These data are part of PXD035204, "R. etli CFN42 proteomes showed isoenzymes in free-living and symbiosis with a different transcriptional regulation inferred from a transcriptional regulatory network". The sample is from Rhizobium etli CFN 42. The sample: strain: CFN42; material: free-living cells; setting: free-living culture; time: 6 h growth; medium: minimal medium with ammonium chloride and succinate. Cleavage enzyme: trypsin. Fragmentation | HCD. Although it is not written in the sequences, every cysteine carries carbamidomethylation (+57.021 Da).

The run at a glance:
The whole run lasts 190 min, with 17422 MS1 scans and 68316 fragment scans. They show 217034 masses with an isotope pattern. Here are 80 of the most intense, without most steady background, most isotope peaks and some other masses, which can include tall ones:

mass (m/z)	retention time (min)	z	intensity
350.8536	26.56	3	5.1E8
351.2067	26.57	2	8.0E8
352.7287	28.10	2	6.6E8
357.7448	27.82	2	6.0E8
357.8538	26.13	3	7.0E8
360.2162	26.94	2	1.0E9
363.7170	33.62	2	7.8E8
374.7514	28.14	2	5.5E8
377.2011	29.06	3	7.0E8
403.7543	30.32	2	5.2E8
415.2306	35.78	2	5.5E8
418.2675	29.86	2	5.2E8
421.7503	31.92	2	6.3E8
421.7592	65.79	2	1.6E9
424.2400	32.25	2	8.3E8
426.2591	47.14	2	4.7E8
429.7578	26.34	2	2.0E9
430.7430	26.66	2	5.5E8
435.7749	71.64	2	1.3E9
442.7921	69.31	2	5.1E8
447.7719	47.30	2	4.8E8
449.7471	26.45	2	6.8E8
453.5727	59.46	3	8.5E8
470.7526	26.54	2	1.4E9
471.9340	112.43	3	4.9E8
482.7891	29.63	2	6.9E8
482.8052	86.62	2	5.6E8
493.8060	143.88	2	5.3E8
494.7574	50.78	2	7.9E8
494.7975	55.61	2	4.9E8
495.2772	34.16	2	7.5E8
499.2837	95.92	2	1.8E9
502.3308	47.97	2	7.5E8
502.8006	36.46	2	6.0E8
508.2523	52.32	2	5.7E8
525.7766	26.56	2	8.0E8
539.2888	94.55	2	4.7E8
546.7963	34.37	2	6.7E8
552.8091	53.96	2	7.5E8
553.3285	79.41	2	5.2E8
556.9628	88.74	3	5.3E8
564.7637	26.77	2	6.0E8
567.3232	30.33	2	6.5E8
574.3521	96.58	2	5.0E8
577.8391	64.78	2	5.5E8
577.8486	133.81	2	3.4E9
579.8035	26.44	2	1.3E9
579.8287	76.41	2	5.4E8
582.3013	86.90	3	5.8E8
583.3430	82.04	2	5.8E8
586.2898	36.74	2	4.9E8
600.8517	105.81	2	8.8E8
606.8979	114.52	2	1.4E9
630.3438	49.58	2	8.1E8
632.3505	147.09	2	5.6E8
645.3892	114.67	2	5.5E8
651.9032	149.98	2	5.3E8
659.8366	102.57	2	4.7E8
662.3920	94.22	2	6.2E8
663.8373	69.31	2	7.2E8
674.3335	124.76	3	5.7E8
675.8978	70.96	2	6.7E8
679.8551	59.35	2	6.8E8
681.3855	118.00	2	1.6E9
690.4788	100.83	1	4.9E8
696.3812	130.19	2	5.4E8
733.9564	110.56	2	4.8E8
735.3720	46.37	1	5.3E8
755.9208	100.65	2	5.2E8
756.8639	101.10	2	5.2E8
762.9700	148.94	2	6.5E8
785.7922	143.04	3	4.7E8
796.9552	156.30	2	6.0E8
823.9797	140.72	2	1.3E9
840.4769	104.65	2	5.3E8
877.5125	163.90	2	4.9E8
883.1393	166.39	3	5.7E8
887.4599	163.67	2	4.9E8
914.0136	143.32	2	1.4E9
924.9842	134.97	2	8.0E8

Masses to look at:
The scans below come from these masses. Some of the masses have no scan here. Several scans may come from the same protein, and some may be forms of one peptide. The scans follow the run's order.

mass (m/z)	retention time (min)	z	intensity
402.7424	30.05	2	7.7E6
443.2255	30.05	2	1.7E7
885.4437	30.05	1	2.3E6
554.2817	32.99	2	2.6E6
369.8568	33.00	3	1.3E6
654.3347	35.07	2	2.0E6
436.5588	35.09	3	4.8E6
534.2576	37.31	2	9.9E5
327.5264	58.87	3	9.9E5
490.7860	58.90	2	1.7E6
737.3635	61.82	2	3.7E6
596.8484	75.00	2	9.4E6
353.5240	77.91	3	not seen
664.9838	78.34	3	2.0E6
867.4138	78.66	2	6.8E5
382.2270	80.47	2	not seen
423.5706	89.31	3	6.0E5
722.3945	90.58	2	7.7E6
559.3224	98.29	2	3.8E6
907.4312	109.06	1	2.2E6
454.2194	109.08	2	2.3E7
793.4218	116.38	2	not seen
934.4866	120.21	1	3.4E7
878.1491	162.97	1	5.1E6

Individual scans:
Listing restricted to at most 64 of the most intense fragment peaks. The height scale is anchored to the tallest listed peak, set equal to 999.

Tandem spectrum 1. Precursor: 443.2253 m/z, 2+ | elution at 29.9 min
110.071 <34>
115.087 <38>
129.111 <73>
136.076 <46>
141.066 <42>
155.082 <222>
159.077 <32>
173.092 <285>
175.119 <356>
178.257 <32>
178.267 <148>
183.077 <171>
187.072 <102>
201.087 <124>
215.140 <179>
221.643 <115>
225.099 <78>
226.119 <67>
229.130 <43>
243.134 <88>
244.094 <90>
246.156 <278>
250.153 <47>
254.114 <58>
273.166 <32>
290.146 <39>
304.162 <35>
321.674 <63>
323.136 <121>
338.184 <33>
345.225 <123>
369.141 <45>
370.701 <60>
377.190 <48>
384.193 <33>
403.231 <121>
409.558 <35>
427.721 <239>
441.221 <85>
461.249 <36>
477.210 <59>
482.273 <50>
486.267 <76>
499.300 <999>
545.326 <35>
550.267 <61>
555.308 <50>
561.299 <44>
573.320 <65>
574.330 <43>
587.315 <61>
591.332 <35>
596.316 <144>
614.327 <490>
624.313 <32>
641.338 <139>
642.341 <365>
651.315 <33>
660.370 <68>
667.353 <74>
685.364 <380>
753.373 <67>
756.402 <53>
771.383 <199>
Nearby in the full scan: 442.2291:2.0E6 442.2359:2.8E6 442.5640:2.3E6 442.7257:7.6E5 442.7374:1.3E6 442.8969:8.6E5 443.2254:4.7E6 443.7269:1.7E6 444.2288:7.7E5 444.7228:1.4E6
ID: EAADGPVAR
Match confidence: 99%
Source protein: Hypothetical conserved protein (RHE_CH01182, Q2KAZ9)
Ion assignments:
110.071 <34> <unknown>
115.087 <38> <unknown>
129.111 <73> <unknown>
136.076 <46> <unknown>
141.066 <42> <unknown>
155.082 <222> <int GP>
159.077 <32> <int AD-CO>
173.092 <285> <a2>
175.119 <356> <y1>
178.257 <32> <unknown>
178.267 <148> <unknown>
183.077 <171> <b2-H2O>
187.072 <102> <int AD>
201.087 <124> <b2>
215.140 <179> <unknown>
221.643 <115> <y4++>
225.099 <78> <unknown>
226.119 <67> <unknown>
229.130 <43> <y2-NH3>
243.134 <88> <unknown>
244.094 <90> <int ADG>
246.156 <278> <y2>
250.153 <47> <y5++>
254.114 <58> <b3-H2O>
273.166 <32> <unknown>
290.146 <39> <unknown>
304.162 <35> <unknown>
321.674 <63> <unknown>
323.136 <121> <unknown>
338.184 <33> <unknown>
345.225 <123> <y3>
369.141 <45> <b4-H2O>
370.701 <60> <unknown>
377.190 <48> <unknown>
384.193 <33> <unknown>
403.231 <121> <unknown>
409.558 <35> <unknown>
427.721 <239> <unknown>
441.221 <85> <unknown>
461.249 <36> <unknown>
477.210 <59> <unknown>
482.273 <50> <y5-NH3>
486.267 <76> <unknown>
499.300 <999> <y5>
545.326 <35> <unknown>
550.267 <61> <unknown>
555.308 <50> <unknown>
561.299 <44> <unknown>
573.320 <65> <unknown>
574.330 <43> <unknown>
587.315 <61> <unknown>
591.332 <35> <unknown>
596.316 <144> <y6-H2O>
614.327 <490> <y6>
624.313 <32> <unknown>
641.338 <139> <unknown>
642.341 <365> <unknown>
651.315 <33> <unknown>
660.370 <68> <unknown>
667.353 <74> <y7-H2O>
685.364 <380> <y7>
753.373 <67> <unknown>
756.402 <53> <y8>
771.383 <199> <unknown>

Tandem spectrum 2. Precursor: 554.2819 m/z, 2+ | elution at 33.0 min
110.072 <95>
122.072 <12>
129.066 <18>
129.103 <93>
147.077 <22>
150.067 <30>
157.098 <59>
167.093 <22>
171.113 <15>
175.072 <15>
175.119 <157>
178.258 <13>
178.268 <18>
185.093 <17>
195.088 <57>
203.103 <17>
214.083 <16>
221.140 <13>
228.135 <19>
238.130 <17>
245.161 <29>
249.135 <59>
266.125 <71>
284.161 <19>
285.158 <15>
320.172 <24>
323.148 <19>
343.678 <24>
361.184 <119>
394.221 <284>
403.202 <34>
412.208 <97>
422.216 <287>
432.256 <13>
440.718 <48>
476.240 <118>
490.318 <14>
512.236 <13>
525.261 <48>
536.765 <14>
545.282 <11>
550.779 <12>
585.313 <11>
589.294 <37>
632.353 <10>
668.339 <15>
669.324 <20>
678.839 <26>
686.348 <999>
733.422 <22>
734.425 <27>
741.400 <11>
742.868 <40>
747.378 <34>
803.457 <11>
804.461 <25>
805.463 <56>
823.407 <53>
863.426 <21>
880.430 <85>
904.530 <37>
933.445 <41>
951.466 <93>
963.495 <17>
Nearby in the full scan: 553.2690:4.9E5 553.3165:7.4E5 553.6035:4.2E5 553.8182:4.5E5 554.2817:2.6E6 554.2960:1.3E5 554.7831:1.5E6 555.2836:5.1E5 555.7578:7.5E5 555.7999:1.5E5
ID: GVAGHPIDADR
Match confidence: 99%
Source protein: Sugar ABC transporter, substrate-binding protein (RHE_PD00128, Q8KIM1)
Ion assignments:
110.072 <95> <immonium H>
122.072 <12> <unknown>
129.066 <18> <int AG>
129.103 <93> <a2>
147.077 <22> <unknown>
150.067 <30> <unknown>
157.098 <59> <b2>
167.093 <22> <int GH-CO>
171.113 <15> <int VA>
175.072 <15> <unknown>
175.119 <157> <y1>
178.258 <13> <unknown>
178.268 <18> <unknown>
185.093 <17> <unknown>
195.088 <57> <int GH>
203.103 <17> <unknown>
214.083 <16> <unknown>
221.140 <13> <unknown>
228.135 <19> <b3>
238.130 <17> <unknown>
245.161 <29> <unknown>
249.135 <59> <unknown>
266.125 <71> <int AGH>
284.161 <19> <unknown>
285.158 <15> <b4>
320.172 <24> <unknown>
323.148 <19> <unknown>
343.678 <24> <y6++>
361.184 <119> <y3>
394.221 <284> <a5>
403.202 <34> <y7-H2O++>
412.208 <97> <y7++>
422.216 <287> <b5>
432.256 <13> <unknown>
440.718 <48> <y8++>
476.240 <118> <y9++>
490.318 <14> <unknown>
512.236 <13> <int PIDAD>
525.261 <48> <unknown>
536.765 <14> <unknown>
545.282 <11> <prec-H2O++>
550.779 <12> <unknown>
585.313 <11> <unknown>
589.294 <37> <y5>
632.353 <10> <b7>
668.339 <15> <y6-H2O>
669.324 <20> <y6-NH3>
678.839 <26> <unknown>
686.348 <999> <y6>
733.422 <22> <unknown>
734.425 <27> <unknown>
741.400 <11> <unknown>
742.868 <40> <unknown>
747.378 <34> <b8>
803.457 <11> <unknown>
804.461 <25> <unknown>
805.463 <56> <unknown>
823.407 <53> <y7>
863.426 <21> <unknown>
880.430 <85> <y8>
904.530 <37> <unknown>
933.445 <41> <b10>
951.466 <93> <y9>
963.495 <17> <unknown>

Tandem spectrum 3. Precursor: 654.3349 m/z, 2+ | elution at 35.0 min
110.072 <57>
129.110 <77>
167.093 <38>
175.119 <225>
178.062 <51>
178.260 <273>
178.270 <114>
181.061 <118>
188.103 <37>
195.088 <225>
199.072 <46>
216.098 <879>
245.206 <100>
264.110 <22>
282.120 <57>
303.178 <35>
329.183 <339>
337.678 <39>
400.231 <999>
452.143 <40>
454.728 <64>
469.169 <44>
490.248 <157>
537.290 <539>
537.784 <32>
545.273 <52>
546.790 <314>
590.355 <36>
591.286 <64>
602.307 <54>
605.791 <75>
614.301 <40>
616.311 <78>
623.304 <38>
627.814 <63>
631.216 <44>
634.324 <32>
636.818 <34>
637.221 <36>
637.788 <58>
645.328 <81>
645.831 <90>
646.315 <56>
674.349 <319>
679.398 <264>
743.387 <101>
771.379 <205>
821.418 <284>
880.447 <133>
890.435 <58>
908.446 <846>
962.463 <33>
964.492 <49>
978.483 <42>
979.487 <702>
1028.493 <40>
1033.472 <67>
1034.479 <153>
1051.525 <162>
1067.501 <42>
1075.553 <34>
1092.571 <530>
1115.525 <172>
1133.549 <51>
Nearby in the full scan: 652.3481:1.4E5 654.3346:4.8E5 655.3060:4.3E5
ID: SQLASFHHPQR
Match confidence: 99%
Source protein: L-asparaginase II protein (ansA, Q2K0Z2)
Ion assignments:
110.072 <57> <immonium H>
129.110 <77> <unknown>
167.093 <38> <unknown>
175.119 <225> <y1>
178.062 <51> <unknown>
178.260 <273> <unknown>
178.270 <114> <unknown>
181.061 <118> <unknown>
188.103 <37> <a2>
195.088 <225> <unknown>
199.072 <46> <b2-NH3>
216.098 <879> <b2>
245.206 <100> <unknown>
264.110 <22> <unknown>
282.120 <57> <unknown>
303.178 <35> <y2>
329.183 <339> <b3>
337.678 <39> <y5++>
400.231 <999> <y3>
452.143 <40> <unknown>
454.728 <64> <b8++>
469.169 <44> <unknown>
490.248 <157> <y8++>
537.290 <539> <y4>
537.784 <32> <y9-H2O++>
545.273 <52> <unknown>
546.790 <314> <y9++>
590.355 <36> <unknown>
591.286 <64> <unknown>
602.307 <54> <y10-NH3++>
605.791 <75> <unknown>
614.301 <40> <unknown>
616.311 <78> <b6-H2O>
623.304 <38> <unknown>
627.814 <63> <unknown>
631.216 <44> <unknown>
634.324 <32> <b6>
636.818 <34> <unknown>
637.221 <36> <unknown>
637.788 <58> <unknown>
645.328 <81> <prec-H2O++>
645.831 <90> <prec-H2O++ isotope>
646.315 <56> <unknown>
674.349 <319> <y5>
679.398 <264> <unknown>
743.387 <101> <a7>
771.379 <205> <b7>
821.418 <284> <y6>
880.447 <133> <a8>
890.435 <58> <b8-H2O>
908.446 <846> <b8>
962.463 <33> <y8-NH3>
964.492 <49> <unknown>
978.483 <42> <unknown>
979.487 <702> <y8>
1028.493 <40> <unknown>
1033.472 <67> <unknown>
1034.479 <153> <unknown>
1051.525 <162> <unknown>
1067.501 <42> <unknown>
1075.553 <34> <y9-NH3>
1092.571 <530> <y9>
1115.525 <172> <unknown>
1133.549 <51> <b10>

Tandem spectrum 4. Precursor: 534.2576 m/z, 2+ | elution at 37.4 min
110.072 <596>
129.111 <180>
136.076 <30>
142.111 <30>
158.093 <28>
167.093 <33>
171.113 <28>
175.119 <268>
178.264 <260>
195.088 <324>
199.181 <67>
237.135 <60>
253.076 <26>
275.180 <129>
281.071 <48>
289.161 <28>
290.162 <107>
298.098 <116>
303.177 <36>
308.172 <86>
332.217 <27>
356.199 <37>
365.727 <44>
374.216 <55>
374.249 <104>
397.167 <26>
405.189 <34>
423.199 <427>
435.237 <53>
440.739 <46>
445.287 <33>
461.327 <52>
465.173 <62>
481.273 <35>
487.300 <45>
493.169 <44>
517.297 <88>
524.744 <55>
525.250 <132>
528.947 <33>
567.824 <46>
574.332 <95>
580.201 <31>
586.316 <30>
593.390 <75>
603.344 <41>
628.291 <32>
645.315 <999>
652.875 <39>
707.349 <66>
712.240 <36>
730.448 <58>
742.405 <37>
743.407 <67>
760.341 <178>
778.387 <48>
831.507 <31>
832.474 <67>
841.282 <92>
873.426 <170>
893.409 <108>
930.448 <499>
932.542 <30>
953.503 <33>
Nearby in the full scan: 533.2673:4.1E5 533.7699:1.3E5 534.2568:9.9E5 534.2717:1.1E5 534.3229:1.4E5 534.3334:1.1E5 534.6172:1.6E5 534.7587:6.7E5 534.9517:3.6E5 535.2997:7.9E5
ID: HGLDPVCNR
Match confidence: 99%
Source protein: Uncharacterized protein (RHE_CH02926, Q2K643)
Ion assignments:
110.072 <596> <immonium H>
129.111 <180> <unknown>
136.076 <30> <unknown>
142.111 <30> <unknown>
158.093 <28> <y1-NH3>
167.093 <33> <a2>
171.113 <28> <int GL>
175.119 <268> <y1>
178.264 <260> <unknown>
195.088 <324> <b2>
199.181 <67> <unknown>
237.135 <60> <unknown>
253.076 <26> <unknown>
275.180 <129> <unknown>
281.071 <48> <unknown>
289.161 <28> <y2>
290.162 <107> <b3-H2O>
298.098 <116> <unknown>
303.177 <36> <unknown>
308.172 <86> <b3>
332.217 <27> <unknown>
356.199 <37> <unknown>
365.727 <44> <unknown>
374.216 <55> <unknown>
374.249 <104> <unknown>
397.167 <26> <unknown>
405.189 <34> <b4-H2O>
423.199 <427> <b4>
435.237 <53> <unknown>
440.739 <46> <unknown>
445.287 <33> <unknown>
461.327 <52> <unknown>
465.173 <62> <unknown>
481.273 <35> <unknown>
487.300 <45> <unknown>
493.169 <44> <unknown>
517.297 <88> <unknown>
524.744 <55> <unknown>
525.250 <132> <prec-H2O++>
528.947 <33> <unknown>
567.824 <46> <unknown>
574.332 <95> <unknown>
580.201 <31> <unknown>
586.316 <30> <unknown>
593.390 <75> <unknown>
603.344 <41> <unknown>
628.291 <32> <y5-NH3>
645.315 <999> <y5>
652.875 <39> <unknown>
707.349 <66> <unknown>
712.240 <36> <unknown>
730.448 <58> <unknown>
742.405 <37> <unknown>
743.407 <67> <unknown>
760.341 <178> <y6>
778.387 <48> <unknown>
831.507 <31> <unknown>
832.474 <67> <unknown>
841.282 <92> <unknown>
873.426 <170> <y7>
893.409 <108> <unknown>
930.448 <499> <y8>
932.542 <30> <unknown>
953.503 <33> <unknown>

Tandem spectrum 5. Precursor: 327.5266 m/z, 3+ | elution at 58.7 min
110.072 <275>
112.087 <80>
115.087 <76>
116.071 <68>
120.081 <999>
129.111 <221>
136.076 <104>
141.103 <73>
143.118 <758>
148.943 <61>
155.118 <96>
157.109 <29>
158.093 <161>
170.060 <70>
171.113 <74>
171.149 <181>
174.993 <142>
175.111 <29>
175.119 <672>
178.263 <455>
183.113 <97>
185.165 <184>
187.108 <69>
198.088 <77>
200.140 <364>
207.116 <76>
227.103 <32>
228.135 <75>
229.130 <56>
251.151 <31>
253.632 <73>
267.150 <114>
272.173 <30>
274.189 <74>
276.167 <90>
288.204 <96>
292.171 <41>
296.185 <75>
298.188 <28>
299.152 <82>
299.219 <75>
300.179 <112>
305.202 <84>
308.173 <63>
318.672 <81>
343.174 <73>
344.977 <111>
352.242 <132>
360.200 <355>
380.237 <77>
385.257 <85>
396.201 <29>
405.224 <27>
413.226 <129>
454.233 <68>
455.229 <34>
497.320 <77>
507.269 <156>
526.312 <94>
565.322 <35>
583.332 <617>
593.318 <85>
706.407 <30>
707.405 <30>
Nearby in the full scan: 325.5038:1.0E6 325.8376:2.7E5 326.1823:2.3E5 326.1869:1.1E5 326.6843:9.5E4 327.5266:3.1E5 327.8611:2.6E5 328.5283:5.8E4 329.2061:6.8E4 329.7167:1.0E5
ID: GINIGLHTR
Match confidence: 99%
Source protein: Protocatechuate 3,4-dioxygenase alpha chain protein (pcaG, Q2K049)
Ion assignments:
110.072 <275> <immonium H>
112.087 <80> <immonium R-NH3>
115.087 <76> <unknown>
116.071 <68> <unknown>
120.081 <999> <unknown>
129.111 <221> <unknown>
136.076 <104> <unknown>
141.103 <73> <unknown>
143.118 <758> <a2>
148.943 <61> <unknown>
155.118 <96> <unknown>
157.109 <29> <y1-H2O>
158.093 <161> <y1-NH3>
170.060 <70> <unknown>
171.113 <74> <b2>
171.149 <181> <unknown>
174.993 <142> <unknown>
175.111 <29> <unknown>
175.119 <672> <y1>
178.263 <455> <unknown>
183.113 <97> <unknown>
185.165 <184> <unknown>
187.108 <69> <unknown>
198.088 <77> <unknown>
200.140 <364> <unknown>
207.116 <76> <y3++>
227.103 <32> <unknown>
228.135 <75> <unknown>
229.130 <56> <unknown>
251.151 <31> <unknown>
253.632 <73> <unknown>
267.150 <114> <unknown>
272.173 <30> <unknown>
274.189 <74> <unknown>
276.167 <90> <y2>
288.204 <96> <unknown>
292.171 <41> <y5++>
296.185 <75> <unknown>
298.188 <28> <unknown>
299.152 <82> <unknown>
299.219 <75> <unknown>
300.179 <112> <unknown>
305.202 <84> <unknown>
308.173 <63> <int GLH>
318.672 <81> <unknown>
343.174 <73> <unknown>
344.977 <111> <unknown>
352.242 <132> <unknown>
360.200 <355> <unknown>
380.237 <77> <unknown>
385.257 <85> <unknown>
396.201 <29> <y3-NH3>
405.224 <27> <unknown>
413.226 <129> <y3>
454.233 <68> <unknown>
455.229 <34> <unknown>
497.320 <77> <unknown>
507.269 <156> <unknown>
526.312 <94> <y4>
565.322 <35> <y5-H2O>
583.332 <617> <y5>
593.318 <85> <unknown>
706.407 <30> <unknown>
707.405 <30> <unknown>

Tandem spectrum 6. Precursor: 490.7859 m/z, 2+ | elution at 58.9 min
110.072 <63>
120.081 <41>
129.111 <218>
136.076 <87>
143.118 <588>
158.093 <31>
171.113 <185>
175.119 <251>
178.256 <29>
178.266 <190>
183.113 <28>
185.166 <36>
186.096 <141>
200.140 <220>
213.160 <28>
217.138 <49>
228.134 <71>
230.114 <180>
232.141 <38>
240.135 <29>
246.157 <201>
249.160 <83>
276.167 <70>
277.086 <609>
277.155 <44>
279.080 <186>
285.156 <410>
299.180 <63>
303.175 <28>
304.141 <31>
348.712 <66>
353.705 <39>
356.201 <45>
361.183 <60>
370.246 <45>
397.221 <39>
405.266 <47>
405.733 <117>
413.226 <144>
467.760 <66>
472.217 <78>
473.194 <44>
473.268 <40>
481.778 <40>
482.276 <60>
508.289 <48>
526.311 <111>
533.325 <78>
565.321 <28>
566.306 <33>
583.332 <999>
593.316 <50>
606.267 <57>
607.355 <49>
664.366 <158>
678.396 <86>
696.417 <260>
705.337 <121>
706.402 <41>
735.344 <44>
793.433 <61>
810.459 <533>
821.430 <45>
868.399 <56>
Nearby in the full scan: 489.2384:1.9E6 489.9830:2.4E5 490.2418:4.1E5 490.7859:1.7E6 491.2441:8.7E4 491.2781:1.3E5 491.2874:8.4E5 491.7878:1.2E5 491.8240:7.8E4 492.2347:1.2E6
Same neutral mass as scan 5, at another charge and at about the same time. Recurring here: that scan's b2, y1, y2, y3, y4 and y5.
ID: GINIGLHTR
Match confidence: 99%
Source protein: Protocatechuate 3,4-dioxygenase alpha chain protein (pcaG, Q2K049)
Ion assignments:
110.072 <63> <immonium H>
120.081 <41> <unknown>
129.111 <218> <unknown>
136.076 <87> <unknown>
143.118 <588> <a2>
158.093 <31> <y1-NH3>
171.113 <185> <b2>
175.119 <251> <y1>
178.256 <29> <unknown>
178.266 <190> <unknown>
183.113 <28> <unknown>
185.166 <36> <unknown>
186.096 <141> <unknown>
200.140 <220> <int IN-CO>
213.160 <28> <unknown>
217.138 <49> <unknown>
228.134 <71> <int IN>
230.114 <180> <unknown>
232.141 <38> <unknown>
240.135 <29> <unknown>
246.157 <201> <unknown>
249.160 <83> <unknown>
276.167 <70> <y2>
277.086 <609> <unknown>
277.155 <44> <unknown>
279.080 <186> <unknown>
285.156 <410> <b3>
299.180 <63> <unknown>
303.175 <28> <unknown>
304.141 <31> <unknown>
348.712 <66> <y6++>
353.705 <39> <unknown>
356.201 <45> <unknown>
361.183 <60> <unknown>
370.246 <45> <unknown>
397.221 <39> <y7-NH3++>
405.266 <47> <unknown>
405.733 <117> <y7++>
413.226 <144> <y3>
467.760 <66> <unknown>
472.217 <78> <unknown>
473.194 <44> <unknown>
473.268 <40> <unknown>
481.778 <40> <prec-H2O++>
482.276 <60> <prec-NH3++>
508.289 <48> <unknown>
526.311 <111> <y4>
533.325 <78> <unknown>
565.321 <28> <y5-H2O>
566.306 <33> <y5-NH3>
583.332 <999> <y5>
593.316 <50> <unknown>
606.267 <57> <unknown>
607.355 <49> <unknown>
664.366 <158> <unknown>
678.396 <86> <unknown>
696.417 <260> <y6>
705.337 <121> <unknown>
706.402 <41> <unknown>
735.344 <44> <unknown>
793.433 <61> <y7-NH3>
810.459 <533> <y7>
821.430 <45> <unknown>
868.399 <56> <unknown>

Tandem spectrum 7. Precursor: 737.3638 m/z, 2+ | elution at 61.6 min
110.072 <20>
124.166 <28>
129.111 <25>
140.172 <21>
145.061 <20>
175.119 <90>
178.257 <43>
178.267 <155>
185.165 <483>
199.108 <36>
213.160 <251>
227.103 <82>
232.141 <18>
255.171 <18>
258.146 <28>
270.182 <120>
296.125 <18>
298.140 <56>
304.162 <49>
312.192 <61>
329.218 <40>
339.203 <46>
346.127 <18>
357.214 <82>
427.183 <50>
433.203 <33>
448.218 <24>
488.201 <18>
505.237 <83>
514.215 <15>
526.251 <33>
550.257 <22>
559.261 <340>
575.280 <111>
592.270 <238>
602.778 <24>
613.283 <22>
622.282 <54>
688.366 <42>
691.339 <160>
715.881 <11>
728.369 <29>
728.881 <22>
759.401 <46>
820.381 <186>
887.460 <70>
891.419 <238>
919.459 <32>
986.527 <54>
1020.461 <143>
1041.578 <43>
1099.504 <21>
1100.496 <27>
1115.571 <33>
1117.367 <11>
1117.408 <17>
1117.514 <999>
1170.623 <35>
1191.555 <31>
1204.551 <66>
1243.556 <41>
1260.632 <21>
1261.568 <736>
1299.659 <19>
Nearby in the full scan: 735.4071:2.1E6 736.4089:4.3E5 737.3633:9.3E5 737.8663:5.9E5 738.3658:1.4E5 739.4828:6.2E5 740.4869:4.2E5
ID: VIGSPEAEVSGGSER
Match confidence: 99%
Source protein: Signal peptide protein (RHE_CH03463, Q2K4L7)
Ion assignments:
110.072 <20> <unknown>
124.166 <28> <unknown>
129.111 <25> <unknown>
140.172 <21> <unknown>
145.061 <20> <int GS>
175.119 <90> <y1>
178.257 <43> <unknown>
178.267 <155> <unknown>
185.165 <483> <a2>
199.108 <36> <int PE-CO>
213.160 <251> <b2>
227.103 <82> <int PE>
232.141 <18> <unknown>
255.171 <18> <unknown>
258.146 <28> <int IGS>
270.182 <120> <b3>
296.125 <18> <unknown>
298.140 <56> <int PEA>
304.162 <49> <y2>
312.192 <61> <unknown>
329.218 <40> <a4>
339.203 <46> <b4-H2O>
346.127 <18> <unknown>
357.214 <82> <b4>
427.183 <50> <int PEAE>
433.203 <33> <unknown>
448.218 <24> <y4>
488.201 <18> <unknown>
505.237 <83> <y5>
514.215 <15> <unknown>
526.251 <33> <int PEAEV>
550.257 <22> <y11-H2O++>
559.261 <340> <y11++>
575.280 <111> <unknown>
592.270 <238> <y6>
602.778 <24> <y12++>
613.283 <22> <int PEAEVS>
622.282 <54> <y13-H2O++>
688.366 <42> <unknown>
691.339 <160> <y7>
715.881 <11> <unknown>
728.369 <29> <unknown>
728.881 <22> <unknown>
759.401 <46> <unknown>
820.381 <186> <y8>
887.460 <70> <unknown>
891.419 <238> <y9>
919.459 <32> <unknown>
986.527 <54> <unknown>
1020.461 <143> <y10>
1041.578 <43> <unknown>
1099.504 <21> <y11-H2O>
1100.496 <27> <y11-NH3>
1115.571 <33> <unknown>
1117.367 <11> <unknown>
1117.408 <17> <unknown>
1117.514 <999> <y11>
1170.623 <35> <unknown>
1191.555 <31> <unknown>
1204.551 <66> <y12>
1243.556 <41> <y13-H2O>
1260.632 <21> <unknown>
1261.568 <736> <y13>
1299.659 <19> <unknown>

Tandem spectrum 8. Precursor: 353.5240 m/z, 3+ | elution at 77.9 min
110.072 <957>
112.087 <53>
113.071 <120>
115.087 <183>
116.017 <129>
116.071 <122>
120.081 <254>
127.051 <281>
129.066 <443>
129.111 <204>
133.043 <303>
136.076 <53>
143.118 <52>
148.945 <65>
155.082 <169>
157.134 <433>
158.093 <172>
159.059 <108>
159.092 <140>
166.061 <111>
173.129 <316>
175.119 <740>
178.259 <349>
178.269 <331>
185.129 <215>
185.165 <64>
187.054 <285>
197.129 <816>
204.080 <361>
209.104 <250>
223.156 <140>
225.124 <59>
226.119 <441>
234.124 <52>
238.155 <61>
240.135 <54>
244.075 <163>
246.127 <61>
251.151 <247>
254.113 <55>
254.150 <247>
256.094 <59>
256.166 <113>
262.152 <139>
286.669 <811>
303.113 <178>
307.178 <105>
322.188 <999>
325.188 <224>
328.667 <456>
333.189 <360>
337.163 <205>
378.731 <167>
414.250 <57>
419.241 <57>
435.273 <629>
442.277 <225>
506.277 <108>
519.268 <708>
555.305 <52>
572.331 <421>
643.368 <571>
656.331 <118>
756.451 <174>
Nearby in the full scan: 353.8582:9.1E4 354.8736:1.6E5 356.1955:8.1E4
ID: CAALAHIFR
Match confidence: 99%
Source protein: L-asparaginase II protein (ansA, Q2K0Z2)
Ion assignments:
110.072 <957> <immonium H>
112.087 <53> <immonium R-NH3>
113.071 <120> <unknown>
115.087 <183> <unknown>
116.017 <129> <unknown>
116.071 <122> <unknown>
120.081 <254> <immonium F>
127.051 <281> <unknown>
129.066 <443> <unknown>
129.111 <204> <unknown>
133.043 <303> <a1>
136.076 <53> <unknown>
143.118 <52> <unknown>
148.945 <65> <unknown>
155.082 <169> <unknown>
157.134 <433> <int AL-CO>
158.093 <172> <y1-NH3>
159.059 <108> <unknown>
159.092 <140> <unknown>
166.061 <111> <unknown>
173.129 <316> <unknown>
175.119 <740> <y1>
178.259 <349> <unknown>
178.269 <331> <unknown>
185.129 <215> <int AL>
185.165 <64> <unknown>
187.054 <285> <unknown>
197.129 <816> <unknown>
204.080 <361> <a2>
209.104 <250> <int AH>
223.156 <140> <int HI-CO>
225.124 <59> <unknown>
226.119 <441> <unknown>
234.124 <52> <unknown>
238.155 <61> <unknown>
240.135 <54> <unknown>
244.075 <163> <unknown>
246.127 <61> <unknown>
251.151 <247> <int HI>
254.113 <55> <unknown>
254.150 <247> <unknown>
256.094 <59> <unknown>
256.166 <113> <int AAL>
262.152 <139> <unknown>
286.669 <811> <y4++>
303.113 <178> <b3>
307.178 <105> <unknown>
322.188 <999> <y2>
325.188 <224> <unknown>
328.667 <456> <unknown>
333.189 <360> <unknown>
337.163 <205> <unknown>
378.731 <167> <y6++>
414.250 <57> <y7++>
419.241 <57> <unknown>
435.273 <629> <y3>
442.277 <225> <unknown>
506.277 <108> <unknown>
519.268 <708> <unknown>
555.305 <52> <y4-NH3>
572.331 <421> <y4>
643.368 <571> <y5>
656.331 <118> <unknown>
756.451 <174> <y6>

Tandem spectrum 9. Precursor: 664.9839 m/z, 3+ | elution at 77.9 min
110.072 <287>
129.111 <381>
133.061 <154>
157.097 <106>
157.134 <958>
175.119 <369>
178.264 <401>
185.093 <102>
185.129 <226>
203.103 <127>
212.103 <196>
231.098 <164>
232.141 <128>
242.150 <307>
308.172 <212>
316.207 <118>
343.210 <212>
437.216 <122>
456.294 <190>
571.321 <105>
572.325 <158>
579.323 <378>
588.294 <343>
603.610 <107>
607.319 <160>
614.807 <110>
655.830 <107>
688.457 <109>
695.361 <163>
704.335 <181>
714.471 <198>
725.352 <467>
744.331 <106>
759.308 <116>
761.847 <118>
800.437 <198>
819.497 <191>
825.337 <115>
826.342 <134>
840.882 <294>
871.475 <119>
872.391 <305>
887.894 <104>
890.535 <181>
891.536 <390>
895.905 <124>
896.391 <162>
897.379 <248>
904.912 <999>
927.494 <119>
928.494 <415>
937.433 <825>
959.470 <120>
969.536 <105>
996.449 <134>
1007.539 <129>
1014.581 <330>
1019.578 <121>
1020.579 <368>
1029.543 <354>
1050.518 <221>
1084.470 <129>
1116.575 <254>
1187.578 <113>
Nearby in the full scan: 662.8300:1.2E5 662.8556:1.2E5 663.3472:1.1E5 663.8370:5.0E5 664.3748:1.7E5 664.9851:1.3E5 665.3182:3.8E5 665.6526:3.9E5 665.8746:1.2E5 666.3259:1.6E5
ID: AIGAGTDGYHLPDHPMQGR
Match confidence: 99%
Source protein: L-asparaginase II protein (ansA, Q2K0Z2)
Ion assignments:
110.072 <287> <immonium H>
129.111 <381> <unknown>
133.061 <154> <unknown>
157.097 <106> <unknown>
157.134 <958> <a2>
175.119 <369> <y1>
178.264 <401> <unknown>
185.093 <102> <unknown>
185.129 <226> <b2>
203.103 <127> <unknown>
212.103 <196> <unknown>
231.098 <164> <unknown>
232.141 <128> <y2>
242.150 <307> <b3>
308.172 <212> <unknown>
316.207 <118> <unknown>
343.210 <212> <unknown>
437.216 <122> <unknown>
456.294 <190> <unknown>
571.321 <105> <unknown>
572.325 <158> <unknown>
579.323 <378> <unknown>
588.294 <343> <y5>
603.610 <107> <y17+++>
607.319 <160> <unknown>
614.807 <110> <unknown>
655.830 <107> <unknown>
688.457 <109> <unknown>
695.361 <163> <unknown>
704.335 <181> <y12++>
714.471 <198> <unknown>
725.352 <467> <y6>
744.331 <106> <unknown>
759.308 <116> <unknown>
761.847 <118> <y13++>
800.437 <198> <unknown>
819.497 <191> <unknown>
825.337 <115> <unknown>
826.342 <134> <unknown>
840.882 <294> <y15++>
871.475 <119> <unknown>
872.391 <305> <unknown>
887.894 <104> <unknown>
890.535 <181> <unknown>
891.536 <390> <unknown>
895.905 <124> <y17-H2O++>
896.391 <162> <unknown>
897.379 <248> <unknown>
904.912 <999> <y17++>
927.494 <119> <unknown>
928.494 <415> <unknown>
937.433 <825> <y8>
959.470 <120> <unknown>
969.536 <105> <unknown>
996.449 <134> <unknown>
1007.539 <129> <unknown>
1014.581 <330> <unknown>
1019.578 <121> <unknown>
1020.579 <368> <unknown>
1029.543 <354> <unknown>
1050.518 <221> <y9>
1084.470 <129> <unknown>
1116.575 <254> <unknown>
1187.578 <113> <y10>
Probably mixed in: NPSTGAEVDIPAR, charge 2, m/z 663.84; its peaks: 212.103 b2; 343.210 y3; 456.294 y4; 571.321 y5; 927.494 y9

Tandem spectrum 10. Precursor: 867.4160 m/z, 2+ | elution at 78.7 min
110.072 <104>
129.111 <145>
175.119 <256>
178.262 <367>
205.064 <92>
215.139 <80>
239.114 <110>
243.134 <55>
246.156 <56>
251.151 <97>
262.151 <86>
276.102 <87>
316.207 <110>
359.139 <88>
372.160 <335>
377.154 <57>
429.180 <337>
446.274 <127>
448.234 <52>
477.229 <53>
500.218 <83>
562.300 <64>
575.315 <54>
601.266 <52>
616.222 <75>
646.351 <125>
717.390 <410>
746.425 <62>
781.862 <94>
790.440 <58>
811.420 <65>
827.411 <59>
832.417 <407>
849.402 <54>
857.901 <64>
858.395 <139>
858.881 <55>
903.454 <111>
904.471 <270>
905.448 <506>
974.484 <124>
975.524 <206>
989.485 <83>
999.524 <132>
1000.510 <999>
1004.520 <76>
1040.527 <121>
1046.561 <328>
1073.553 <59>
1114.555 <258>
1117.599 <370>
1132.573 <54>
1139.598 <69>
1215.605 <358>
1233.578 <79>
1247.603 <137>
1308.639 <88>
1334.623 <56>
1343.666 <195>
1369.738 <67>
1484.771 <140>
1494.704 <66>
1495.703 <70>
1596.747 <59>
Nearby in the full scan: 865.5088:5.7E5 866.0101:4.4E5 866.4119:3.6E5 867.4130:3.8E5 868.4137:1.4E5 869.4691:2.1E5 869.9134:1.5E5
ID: HTADGYVALQNDCLR at M+1
Match confidence: 45%
Source protein: Probable arylamine N-acetyltransferase protein (RHE_PE00167, Q2K0G0), if the peptide is right
Ion assignments:
110.072 <104> <immonium H>
129.111 <145> <unknown>
175.119 <256> <y1>
178.262 <367> <unknown>
205.064 <92> <unknown>
215.139 <80> <unknown>
239.114 <110> <b2>
243.134 <55> <unknown>
246.156 <56> <unknown>
251.151 <97> <unknown>
262.151 <86> <unknown>
276.102 <87> <unknown>
316.207 <110> <unknown>
359.139 <88> <unknown>
372.160 <335> <unknown>
377.154 <57> <unknown>
429.180 <337> <unknown>
446.274 <127> <unknown>
448.234 <52> <y3>
477.229 <53> <unknown>
500.218 <83> <unknown>
562.300 <64> <unknown>
575.315 <54> <unknown>
601.266 <52> <unknown>
616.222 <75> <unknown>
646.351 <125> <unknown>
717.390 <410> <unknown>
746.425 <62> <unknown>
781.862 <94> <unknown>
790.440 <58> <unknown>
811.420 <65> <unknown>
827.411 <59> <unknown>
832.417 <407> <unknown>
849.402 <54> <unknown>
857.901 <64> <prec-H2O++>
858.395 <139> <prec-NH3++>
858.881 <55> <unknown>
903.454 <111> <unknown>
904.471 <270> <unknown>
905.448 <506> <unknown>
974.484 <124> <unknown>
975.524 <206> <unknown>
989.485 <83> <y8>
999.524 <132> <unknown>
1000.510 <999> <unknown>
1004.520 <76> <unknown>
1040.527 <121> <unknown>
1046.561 <328> <unknown>
1073.553 <59> <unknown>
1114.555 <258> <unknown>
1117.599 <370> <unknown>
1132.573 <54> <unknown>
1139.598 <69> <unknown>
1215.605 <358> <unknown>
1233.578 <79> <unknown>
1247.603 <137> <unknown>
1308.639 <88> <y11>
1334.623 <56> <unknown>
1343.666 <195> <unknown>
1369.738 <67> <unknown>
1484.771 <140> <unknown>
1494.704 <66> <y13>
1495.703 <70> <y13 isotope>
1596.747 <59> <unknown>

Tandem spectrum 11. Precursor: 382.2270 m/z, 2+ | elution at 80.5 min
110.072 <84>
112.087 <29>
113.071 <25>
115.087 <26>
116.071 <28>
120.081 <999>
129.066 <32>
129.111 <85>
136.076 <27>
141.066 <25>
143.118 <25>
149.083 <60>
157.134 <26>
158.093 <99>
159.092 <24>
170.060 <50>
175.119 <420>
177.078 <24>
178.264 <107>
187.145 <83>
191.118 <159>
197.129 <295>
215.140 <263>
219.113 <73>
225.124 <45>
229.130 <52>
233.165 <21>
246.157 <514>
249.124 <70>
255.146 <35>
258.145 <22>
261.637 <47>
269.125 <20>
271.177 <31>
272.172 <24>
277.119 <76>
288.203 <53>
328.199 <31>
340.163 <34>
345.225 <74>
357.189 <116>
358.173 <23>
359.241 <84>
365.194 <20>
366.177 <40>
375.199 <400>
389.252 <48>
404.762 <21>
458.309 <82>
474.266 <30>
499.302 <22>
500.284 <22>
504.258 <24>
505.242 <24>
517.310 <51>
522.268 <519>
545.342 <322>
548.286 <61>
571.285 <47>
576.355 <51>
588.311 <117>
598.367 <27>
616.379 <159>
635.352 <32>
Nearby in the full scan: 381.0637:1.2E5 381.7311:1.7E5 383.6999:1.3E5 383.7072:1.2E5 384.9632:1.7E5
ID: FASLGLR
Match confidence: 99%
Source protein: Hypothetical conserved protein (RHE_CH01563, Q2K9X1)
Ion assignments:
110.072 <84> <unknown>
112.087 <29> <immonium R-NH3>
113.071 <25> <unknown>
115.087 <26> <unknown>
116.071 <28> <unknown>
120.081 <999> <immonium F>
129.066 <32> <unknown>
129.111 <85> <unknown>
136.076 <27> <unknown>
141.066 <25> <unknown>
143.118 <25> <unknown>
149.083 <60> <unknown>
157.134 <26> <unknown>
158.093 <99> <y1-NH3>
159.092 <24> <unknown>
170.060 <50> <unknown>
175.119 <420> <y1>
177.078 <24> <unknown>
178.264 <107> <unknown>
187.145 <83> <unknown>
191.118 <159> <a2>
197.129 <295> <unknown>
215.140 <263> <unknown>
219.113 <73> <b2>
225.124 <45> <unknown>
229.130 <52> <unknown>
233.165 <21> <unknown>
246.157 <514> <unknown>
249.124 <70> <unknown>
255.146 <35> <unknown>
258.145 <22> <int SLG>
261.637 <47> <unknown>
269.125 <20> <unknown>
271.177 <31> <y2-NH3>
272.172 <24> <unknown>
277.119 <76> <unknown>
288.203 <53> <y2>
328.199 <31> <y3-NH3>
340.163 <34> <unknown>
345.225 <74> <y3>
357.189 <116> <unknown>
358.173 <23> <unknown>
359.241 <84> <unknown>
365.194 <20> <unknown>
366.177 <40> <unknown>
375.199 <400> <unknown>
389.252 <48> <unknown>
404.762 <21> <unknown>
458.309 <82> <y4>
474.266 <30> <unknown>
499.302 <22> <unknown>
500.284 <22> <unknown>
504.258 <24> <unknown>
505.242 <24> <unknown>
517.310 <51> <unknown>
522.268 <519> <unknown>
545.342 <322> <y5>
548.286 <61> <unknown>
571.285 <47> <unknown>
576.355 <51> <unknown>
588.311 <117> <unknown>
598.367 <27> <y6-H2O>
616.379 <159> <y6>
635.352 <32> <unknown>

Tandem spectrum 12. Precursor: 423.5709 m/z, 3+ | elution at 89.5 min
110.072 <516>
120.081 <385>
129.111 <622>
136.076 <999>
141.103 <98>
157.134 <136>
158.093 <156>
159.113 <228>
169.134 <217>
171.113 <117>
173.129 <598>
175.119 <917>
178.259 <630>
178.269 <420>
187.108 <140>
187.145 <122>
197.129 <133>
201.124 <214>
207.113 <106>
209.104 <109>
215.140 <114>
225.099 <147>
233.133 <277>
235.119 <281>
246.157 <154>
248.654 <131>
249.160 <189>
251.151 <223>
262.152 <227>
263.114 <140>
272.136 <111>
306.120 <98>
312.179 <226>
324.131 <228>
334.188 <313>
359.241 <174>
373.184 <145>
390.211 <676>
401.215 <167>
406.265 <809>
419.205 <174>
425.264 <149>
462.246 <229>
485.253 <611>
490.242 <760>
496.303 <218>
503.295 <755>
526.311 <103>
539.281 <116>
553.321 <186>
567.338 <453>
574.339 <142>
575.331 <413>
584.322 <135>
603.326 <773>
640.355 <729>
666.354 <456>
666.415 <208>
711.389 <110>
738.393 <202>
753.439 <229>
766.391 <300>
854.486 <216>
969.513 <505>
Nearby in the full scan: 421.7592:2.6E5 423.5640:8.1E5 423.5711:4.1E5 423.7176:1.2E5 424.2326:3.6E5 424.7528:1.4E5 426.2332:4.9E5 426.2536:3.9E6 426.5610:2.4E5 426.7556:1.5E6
ID: VSIDTLSQLHR
Match confidence: 99%
Source protein: Probable arylamine N-acetyltransferase protein (RHE_PE00167, Q2K0G0)
Ion assignments:
110.072 <516> <immonium H>
120.081 <385> <unknown>
129.111 <622> <unknown>
136.076 <999> <unknown>
141.103 <98> <unknown>
157.134 <136> <unknown>
158.093 <156> <y1-NH3>
159.113 <228> <a2>
169.134 <217> <unknown>
171.113 <117> <unknown>
173.129 <598> <unknown>
175.119 <917> <y1>
178.259 <630> <unknown>
178.269 <420> <unknown>
187.108 <140> <b2>
187.145 <122> <unknown>
197.129 <133> <unknown>
201.124 <214> <unknown>
207.113 <106> <unknown>
209.104 <109> <unknown>
215.140 <114> <unknown>
225.099 <147> <unknown>
233.133 <277> <unknown>
235.119 <281> <unknown>
246.157 <154> <unknown>
248.654 <131> <unknown>
249.160 <189> <unknown>
251.151 <223> <unknown>
262.152 <227> <unknown>
263.114 <140> <unknown>
272.136 <111> <unknown>
306.120 <98> <unknown>
312.179 <226> <y2>
324.131 <228> <unknown>
334.188 <313> <unknown>
359.241 <174> <unknown>
373.184 <145> <unknown>
390.211 <676> <unknown>
401.215 <167> <unknown>
406.265 <809> <unknown>
419.205 <174> <unknown>
425.264 <149> <y3>
462.246 <229> <unknown>
485.253 <611> <unknown>
490.242 <760> <unknown>
496.303 <218> <unknown>
503.295 <755> <unknown>
526.311 <103> <unknown>
539.281 <116> <b10-NH3++>
553.321 <186> <y4>
567.338 <453> <unknown>
574.339 <142> <unknown>
575.331 <413> <unknown>
584.322 <135> <unknown>
603.326 <773> <unknown>
640.355 <729> <y5>
666.354 <456> <unknown>
666.415 <208> <unknown>
711.389 <110> <unknown>
738.393 <202> <unknown>
753.439 <229> <y6>
766.391 <300> <unknown>
854.486 <216> <y7>
969.513 <505> <y8>

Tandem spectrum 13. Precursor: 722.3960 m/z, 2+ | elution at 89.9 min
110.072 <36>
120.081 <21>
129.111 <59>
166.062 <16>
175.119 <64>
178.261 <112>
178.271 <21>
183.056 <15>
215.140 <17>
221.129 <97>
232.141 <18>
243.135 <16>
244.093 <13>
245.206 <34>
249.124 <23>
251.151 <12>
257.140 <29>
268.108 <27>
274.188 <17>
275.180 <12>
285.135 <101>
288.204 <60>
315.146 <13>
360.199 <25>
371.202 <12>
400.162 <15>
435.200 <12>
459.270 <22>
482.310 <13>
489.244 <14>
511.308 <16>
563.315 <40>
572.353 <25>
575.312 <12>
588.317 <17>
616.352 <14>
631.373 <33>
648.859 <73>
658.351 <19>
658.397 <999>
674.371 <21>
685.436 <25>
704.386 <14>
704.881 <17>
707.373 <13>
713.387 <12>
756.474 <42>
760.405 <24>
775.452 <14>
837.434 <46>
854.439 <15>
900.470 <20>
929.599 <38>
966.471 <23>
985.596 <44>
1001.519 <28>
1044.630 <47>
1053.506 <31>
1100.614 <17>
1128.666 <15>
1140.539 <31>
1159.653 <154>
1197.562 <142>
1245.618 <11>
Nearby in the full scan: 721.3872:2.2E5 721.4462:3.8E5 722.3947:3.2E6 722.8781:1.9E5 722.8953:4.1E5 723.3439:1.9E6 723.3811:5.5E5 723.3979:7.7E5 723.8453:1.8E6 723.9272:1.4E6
ID: no peptide assigned

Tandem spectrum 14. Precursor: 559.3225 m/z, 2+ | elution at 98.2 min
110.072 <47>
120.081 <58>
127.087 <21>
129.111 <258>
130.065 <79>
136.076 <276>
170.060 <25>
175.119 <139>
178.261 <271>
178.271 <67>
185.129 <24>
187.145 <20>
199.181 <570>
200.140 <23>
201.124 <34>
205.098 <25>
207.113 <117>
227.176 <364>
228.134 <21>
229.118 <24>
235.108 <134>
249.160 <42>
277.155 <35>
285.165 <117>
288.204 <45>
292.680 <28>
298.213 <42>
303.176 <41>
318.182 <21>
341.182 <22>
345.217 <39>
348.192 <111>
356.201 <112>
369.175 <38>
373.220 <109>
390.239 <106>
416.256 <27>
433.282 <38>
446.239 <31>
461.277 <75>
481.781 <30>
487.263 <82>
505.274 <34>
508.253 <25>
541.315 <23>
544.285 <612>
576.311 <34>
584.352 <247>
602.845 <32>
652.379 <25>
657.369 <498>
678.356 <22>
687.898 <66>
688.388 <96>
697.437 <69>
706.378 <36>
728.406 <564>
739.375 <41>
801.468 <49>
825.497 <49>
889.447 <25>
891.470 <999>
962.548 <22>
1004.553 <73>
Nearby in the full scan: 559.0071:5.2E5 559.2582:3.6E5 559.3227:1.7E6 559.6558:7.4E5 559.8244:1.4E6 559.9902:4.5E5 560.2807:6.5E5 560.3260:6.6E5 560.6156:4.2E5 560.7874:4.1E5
ID: LLYALGNPTR
Match confidence: 99%
Source protein: L-asparaginase II protein (ansA, Q2K0Z2)
Ion assignments:
110.072 <47> <unknown>
120.081 <58> <unknown>
127.087 <21> <unknown>
129.111 <258> <unknown>
130.065 <79> <unknown>
136.076 <276> <immonium Y>
170.060 <25> <unknown>
175.119 <139> <y1>
178.261 <271> <unknown>
178.271 <67> <unknown>
185.129 <24> <int AL>
187.145 <20> <unknown>
199.181 <570> <a2>
200.140 <23> <unknown>
201.124 <34> <unknown>
205.098 <25> <unknown>
207.113 <117> <int YA-CO>
227.176 <364> <b2>
228.134 <21> <unknown>
229.118 <24> <unknown>
235.108 <134> <int YA>
249.160 <42> <int LY-CO>
277.155 <35> <int LY>
285.165 <117> <unknown>
288.204 <45> <unknown>
292.680 <28> <unknown>
298.213 <42> <unknown>
303.176 <41> <unknown>
318.182 <21> <unknown>
341.182 <22> <unknown>
345.217 <39> <unknown>
348.192 <111> <int LYA>
356.201 <112> <unknown>
369.175 <38> <unknown>
373.220 <109> <y3>
390.239 <106> <b3>
416.256 <27> <unknown>
433.282 <38> <a4>
446.239 <31> <y8++>
461.277 <75> <b4>
481.781 <30> <unknown>
487.263 <82> <y4>
505.274 <34> <unknown>
508.253 <25> <unknown>
541.315 <23> <unknown>
544.285 <612> <y5>
576.311 <34> <unknown>
584.352 <247> <unknown>
602.845 <32> <unknown>
652.379 <25> <unknown>
657.369 <498> <y6>
678.356 <22> <unknown>
687.898 <66> <unknown>
688.388 <96> <unknown>
697.437 <69> <unknown>
706.378 <36> <unknown>
728.406 <564> <y7>
739.375 <41> <unknown>
801.468 <49> <unknown>
825.497 <49> <unknown>
889.447 <25> <unknown>
891.470 <999> <y8>
962.548 <22> <unknown>
1004.553 <73> <y9>

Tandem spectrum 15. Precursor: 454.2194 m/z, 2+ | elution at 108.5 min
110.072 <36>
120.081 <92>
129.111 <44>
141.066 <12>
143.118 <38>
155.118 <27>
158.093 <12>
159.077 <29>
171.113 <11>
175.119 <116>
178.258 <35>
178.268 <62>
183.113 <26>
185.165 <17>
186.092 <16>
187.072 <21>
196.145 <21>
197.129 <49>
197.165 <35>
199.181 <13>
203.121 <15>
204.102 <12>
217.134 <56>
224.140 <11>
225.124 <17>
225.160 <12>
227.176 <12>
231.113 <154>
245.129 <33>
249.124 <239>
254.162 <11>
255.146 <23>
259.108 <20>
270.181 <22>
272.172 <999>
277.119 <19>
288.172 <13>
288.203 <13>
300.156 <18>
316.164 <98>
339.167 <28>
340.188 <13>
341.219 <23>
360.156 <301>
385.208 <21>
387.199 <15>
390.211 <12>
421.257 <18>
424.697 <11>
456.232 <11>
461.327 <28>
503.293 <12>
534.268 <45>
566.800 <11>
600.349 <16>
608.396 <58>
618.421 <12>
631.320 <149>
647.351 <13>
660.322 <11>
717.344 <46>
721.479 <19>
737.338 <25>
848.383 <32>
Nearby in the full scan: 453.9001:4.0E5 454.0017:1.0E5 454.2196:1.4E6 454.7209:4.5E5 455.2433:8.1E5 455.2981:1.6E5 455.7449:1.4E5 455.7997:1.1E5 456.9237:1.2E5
ID: EFPFDPR
Match confidence: 95%
Source protein: Thiol-disulfide oxidoreductase protein (RHE_CH00999, Q2KBH6)
Ion assignments:
110.072 <36> <unknown>
120.081 <92> <immonium F>
129.111 <44> <unknown>
141.066 <12> <unknown>
143.118 <38> <unknown>
155.118 <27> <unknown>
158.093 <12> <y1-NH3>
159.077 <29> <unknown>
171.113 <11> <unknown>
175.119 <116> <y1>
178.258 <35> <unknown>
178.268 <62> <unknown>
183.113 <26> <unknown>
185.165 <17> <unknown>
186.092 <16> <unknown>
187.072 <21> <unknown>
196.145 <21> <unknown>
197.129 <49> <unknown>
197.165 <35> <unknown>
199.181 <13> <unknown>
203.121 <15> <unknown>
204.102 <12> <unknown>
217.134 <56> <int FP-CO>
224.140 <11> <unknown>
225.124 <17> <unknown>
225.160 <12> <unknown>
227.176 <12> <unknown>
231.113 <154> <unknown>
245.129 <33> <int FP>
249.124 <239> <a2>
254.162 <11> <y2-H2O>
255.146 <23> <y2-NH3>
259.108 <20> <b2-H2O>
270.181 <22> <unknown>
272.172 <999> <y2>
277.119 <19> <b2>
288.172 <13> <unknown>
288.203 <13> <unknown>
300.156 <18> <unknown>
316.164 <98> <y5++>
339.167 <28> <unknown>
340.188 <13> <unknown>
341.219 <23> <unknown>
360.156 <301> <int PFD>
385.208 <21> <unknown>
387.199 <15> <y3>
390.211 <12> <unknown>
421.257 <18> <unknown>
424.697 <11> <unknown>
456.232 <11> <unknown>
461.327 <28> <unknown>
503.293 <12> <unknown>
534.268 <45> <y4>
566.800 <11> <unknown>
600.349 <16> <unknown>
608.396 <58> <unknown>
618.421 <12> <unknown>
631.320 <149> <y5>
647.351 <13> <unknown>
660.322 <11> <unknown>
717.344 <46> <unknown>
721.479 <19> <unknown>
737.338 <25> <unknown>
848.383 <32> <unknown>

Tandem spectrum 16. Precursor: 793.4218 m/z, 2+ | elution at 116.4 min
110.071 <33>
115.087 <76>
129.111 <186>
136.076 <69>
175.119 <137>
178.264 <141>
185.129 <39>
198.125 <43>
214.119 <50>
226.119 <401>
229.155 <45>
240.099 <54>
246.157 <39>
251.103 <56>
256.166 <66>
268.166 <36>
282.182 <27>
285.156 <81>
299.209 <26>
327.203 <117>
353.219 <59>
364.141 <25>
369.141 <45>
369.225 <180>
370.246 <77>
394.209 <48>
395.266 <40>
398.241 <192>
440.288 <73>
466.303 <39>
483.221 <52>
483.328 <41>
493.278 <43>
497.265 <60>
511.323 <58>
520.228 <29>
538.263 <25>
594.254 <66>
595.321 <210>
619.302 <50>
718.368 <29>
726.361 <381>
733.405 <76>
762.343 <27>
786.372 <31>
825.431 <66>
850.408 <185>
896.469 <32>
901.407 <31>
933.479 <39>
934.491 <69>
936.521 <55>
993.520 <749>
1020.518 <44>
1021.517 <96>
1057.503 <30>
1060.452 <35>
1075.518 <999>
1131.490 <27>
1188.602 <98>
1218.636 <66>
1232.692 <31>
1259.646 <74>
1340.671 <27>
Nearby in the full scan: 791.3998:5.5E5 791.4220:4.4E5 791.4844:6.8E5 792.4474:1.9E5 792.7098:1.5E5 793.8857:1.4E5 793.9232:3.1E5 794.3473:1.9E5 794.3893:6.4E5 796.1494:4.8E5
ID: LAAAALPQPGTAFSDR
Match confidence: 90%
Source protein: Probable glycosyltransferase protein (RHE_CH03198, Q2K5C3)
Ion assignments:
110.071 <33> <unknown>
115.087 <76> <unknown>
129.111 <186> <unknown>
136.076 <69> <unknown>
175.119 <137> <y1>
178.264 <141> <unknown>
185.129 <39> <b2>
198.125 <43> <unknown>
214.119 <50> <int AAA>
226.119 <401> <unknown>
229.155 <45> <unknown>
240.099 <54> <unknown>
246.157 <39> <unknown>
251.103 <56> <unknown>
256.166 <66> <b3>
268.166 <36> <unknown>
282.182 <27> <int ALP>
285.156 <81> <int AAAA>
299.209 <26> <a4>
327.203 <117> <b4>
353.219 <59> <int AALP>
364.141 <25> <unknown>
369.141 <45> <unknown>
369.225 <180> <unknown>
370.246 <77> <a5>
394.209 <48> <unknown>
395.266 <40> <unknown>
398.241 <192> <b5>
440.288 <73> <unknown>
466.303 <39> <unknown>
483.221 <52> <unknown>
483.328 <41> <a6>
493.278 <43> <unknown>
497.265 <60> <unknown>
511.323 <58> <b6>
520.228 <29> <unknown>
538.263 <25> <y10++>
594.254 <66> <unknown>
595.321 <210> <unknown>
619.302 <50> <unknown>
718.368 <29> <unknown>
726.361 <381> <unknown>
733.405 <76> <unknown>
762.343 <27> <unknown>
786.372 <31> <unknown>
825.431 <66> <unknown>
850.408 <185> <y8>
896.469 <32> <unknown>
901.407 <31> <unknown>
933.479 <39> <unknown>
934.491 <69> <unknown>
936.521 <55> <unknown>
993.520 <749> <unknown>
1020.518 <44> <unknown>
1021.517 <96> <unknown>
1057.503 <30> <y10-H2O>
1060.452 <35> <unknown>
1075.518 <999> <y10>
1131.490 <27> <unknown>
1188.602 <98> <y11>
1218.636 <66> <unknown>
1232.692 <31> <unknown>
1259.646 <74> <y12>
1340.671 <27> <unknown>

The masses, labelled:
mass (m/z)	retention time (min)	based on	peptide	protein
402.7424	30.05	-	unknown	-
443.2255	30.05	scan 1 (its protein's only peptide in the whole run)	EAADGPVAR	Hypothetical conserved protein (Q2KAZ9) (rests on one peptide)
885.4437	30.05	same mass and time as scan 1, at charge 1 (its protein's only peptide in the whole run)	EAADGPVAR	Hypothetical conserved protein (Q2KAZ9) (rests on one peptide)
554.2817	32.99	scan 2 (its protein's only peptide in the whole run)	GVAGHPIDADR	Sugar ABC transporter, substrate-binding protein (Q8KIM1) (rests on one peptide)
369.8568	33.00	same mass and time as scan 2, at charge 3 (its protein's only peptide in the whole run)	GVAGHPIDADR	Sugar ABC transporter, substrate-binding protein (Q8KIM1) (rests on one peptide)
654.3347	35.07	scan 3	SQLASFHHPQR	ansA
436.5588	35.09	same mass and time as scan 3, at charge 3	SQLASFHHPQR	ansA
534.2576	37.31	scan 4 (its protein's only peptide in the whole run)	HGLDPVCNR	Uncharacterized protein (Q2K643) (rests on one peptide)
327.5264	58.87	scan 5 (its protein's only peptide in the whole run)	GINIGLHTR	pcaG (rests on one peptide)
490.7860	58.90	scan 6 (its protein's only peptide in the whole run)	GINIGLHTR	pcaG (rests on one peptide)
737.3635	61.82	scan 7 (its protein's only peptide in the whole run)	VIGSPEAEVSGGSER	Signal peptide protein (Q2K4L7) (rests on one peptide)
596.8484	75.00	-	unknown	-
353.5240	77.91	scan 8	CAALAHIFR	ansA
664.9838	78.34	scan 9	AIGAGTDGYHLPDHPMQGR	ansA
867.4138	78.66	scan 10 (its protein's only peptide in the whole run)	HTADGYVALQNDCLR at M+1 (only a guess)	Probable arylamine N-acetyltransferase protein (Q2K0G0), if the peptide is right (rests on one peptide)
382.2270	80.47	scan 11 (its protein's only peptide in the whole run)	FASLGLR	Hypothetical conserved protein (Q2K9X1) (rests on one peptide)
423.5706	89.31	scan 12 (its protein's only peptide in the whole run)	VSIDTLSQLHR	Probable arylamine N-acetyltransferase protein (Q2K0G0) (rests on one peptide)
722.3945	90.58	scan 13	unknown	-
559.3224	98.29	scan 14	LLYALGNPTR	ansA
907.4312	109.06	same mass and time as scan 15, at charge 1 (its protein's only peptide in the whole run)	EFPFDPR	Thiol-disulfide oxidoreductase protein (Q2KBH6) (rests on one peptide)
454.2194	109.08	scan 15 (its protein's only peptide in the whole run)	EFPFDPR	Thiol-disulfide oxidoreductase protein (Q2KBH6) (rests on one peptide)
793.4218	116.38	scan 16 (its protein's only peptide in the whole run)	LAAAALPQPGTAFSDR	Probable glycosyltransferase protein (Q2K5C3) (rests on one peptide)
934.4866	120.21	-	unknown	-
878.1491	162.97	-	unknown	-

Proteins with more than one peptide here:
- Scans 3, 8, 9 and 14: 4 peptides of L-asparaginase II protein (ansA, Q2K0Z2). These scans cover residues 33-42, 148-166, 225-233 and 323-333 of its 367 residues.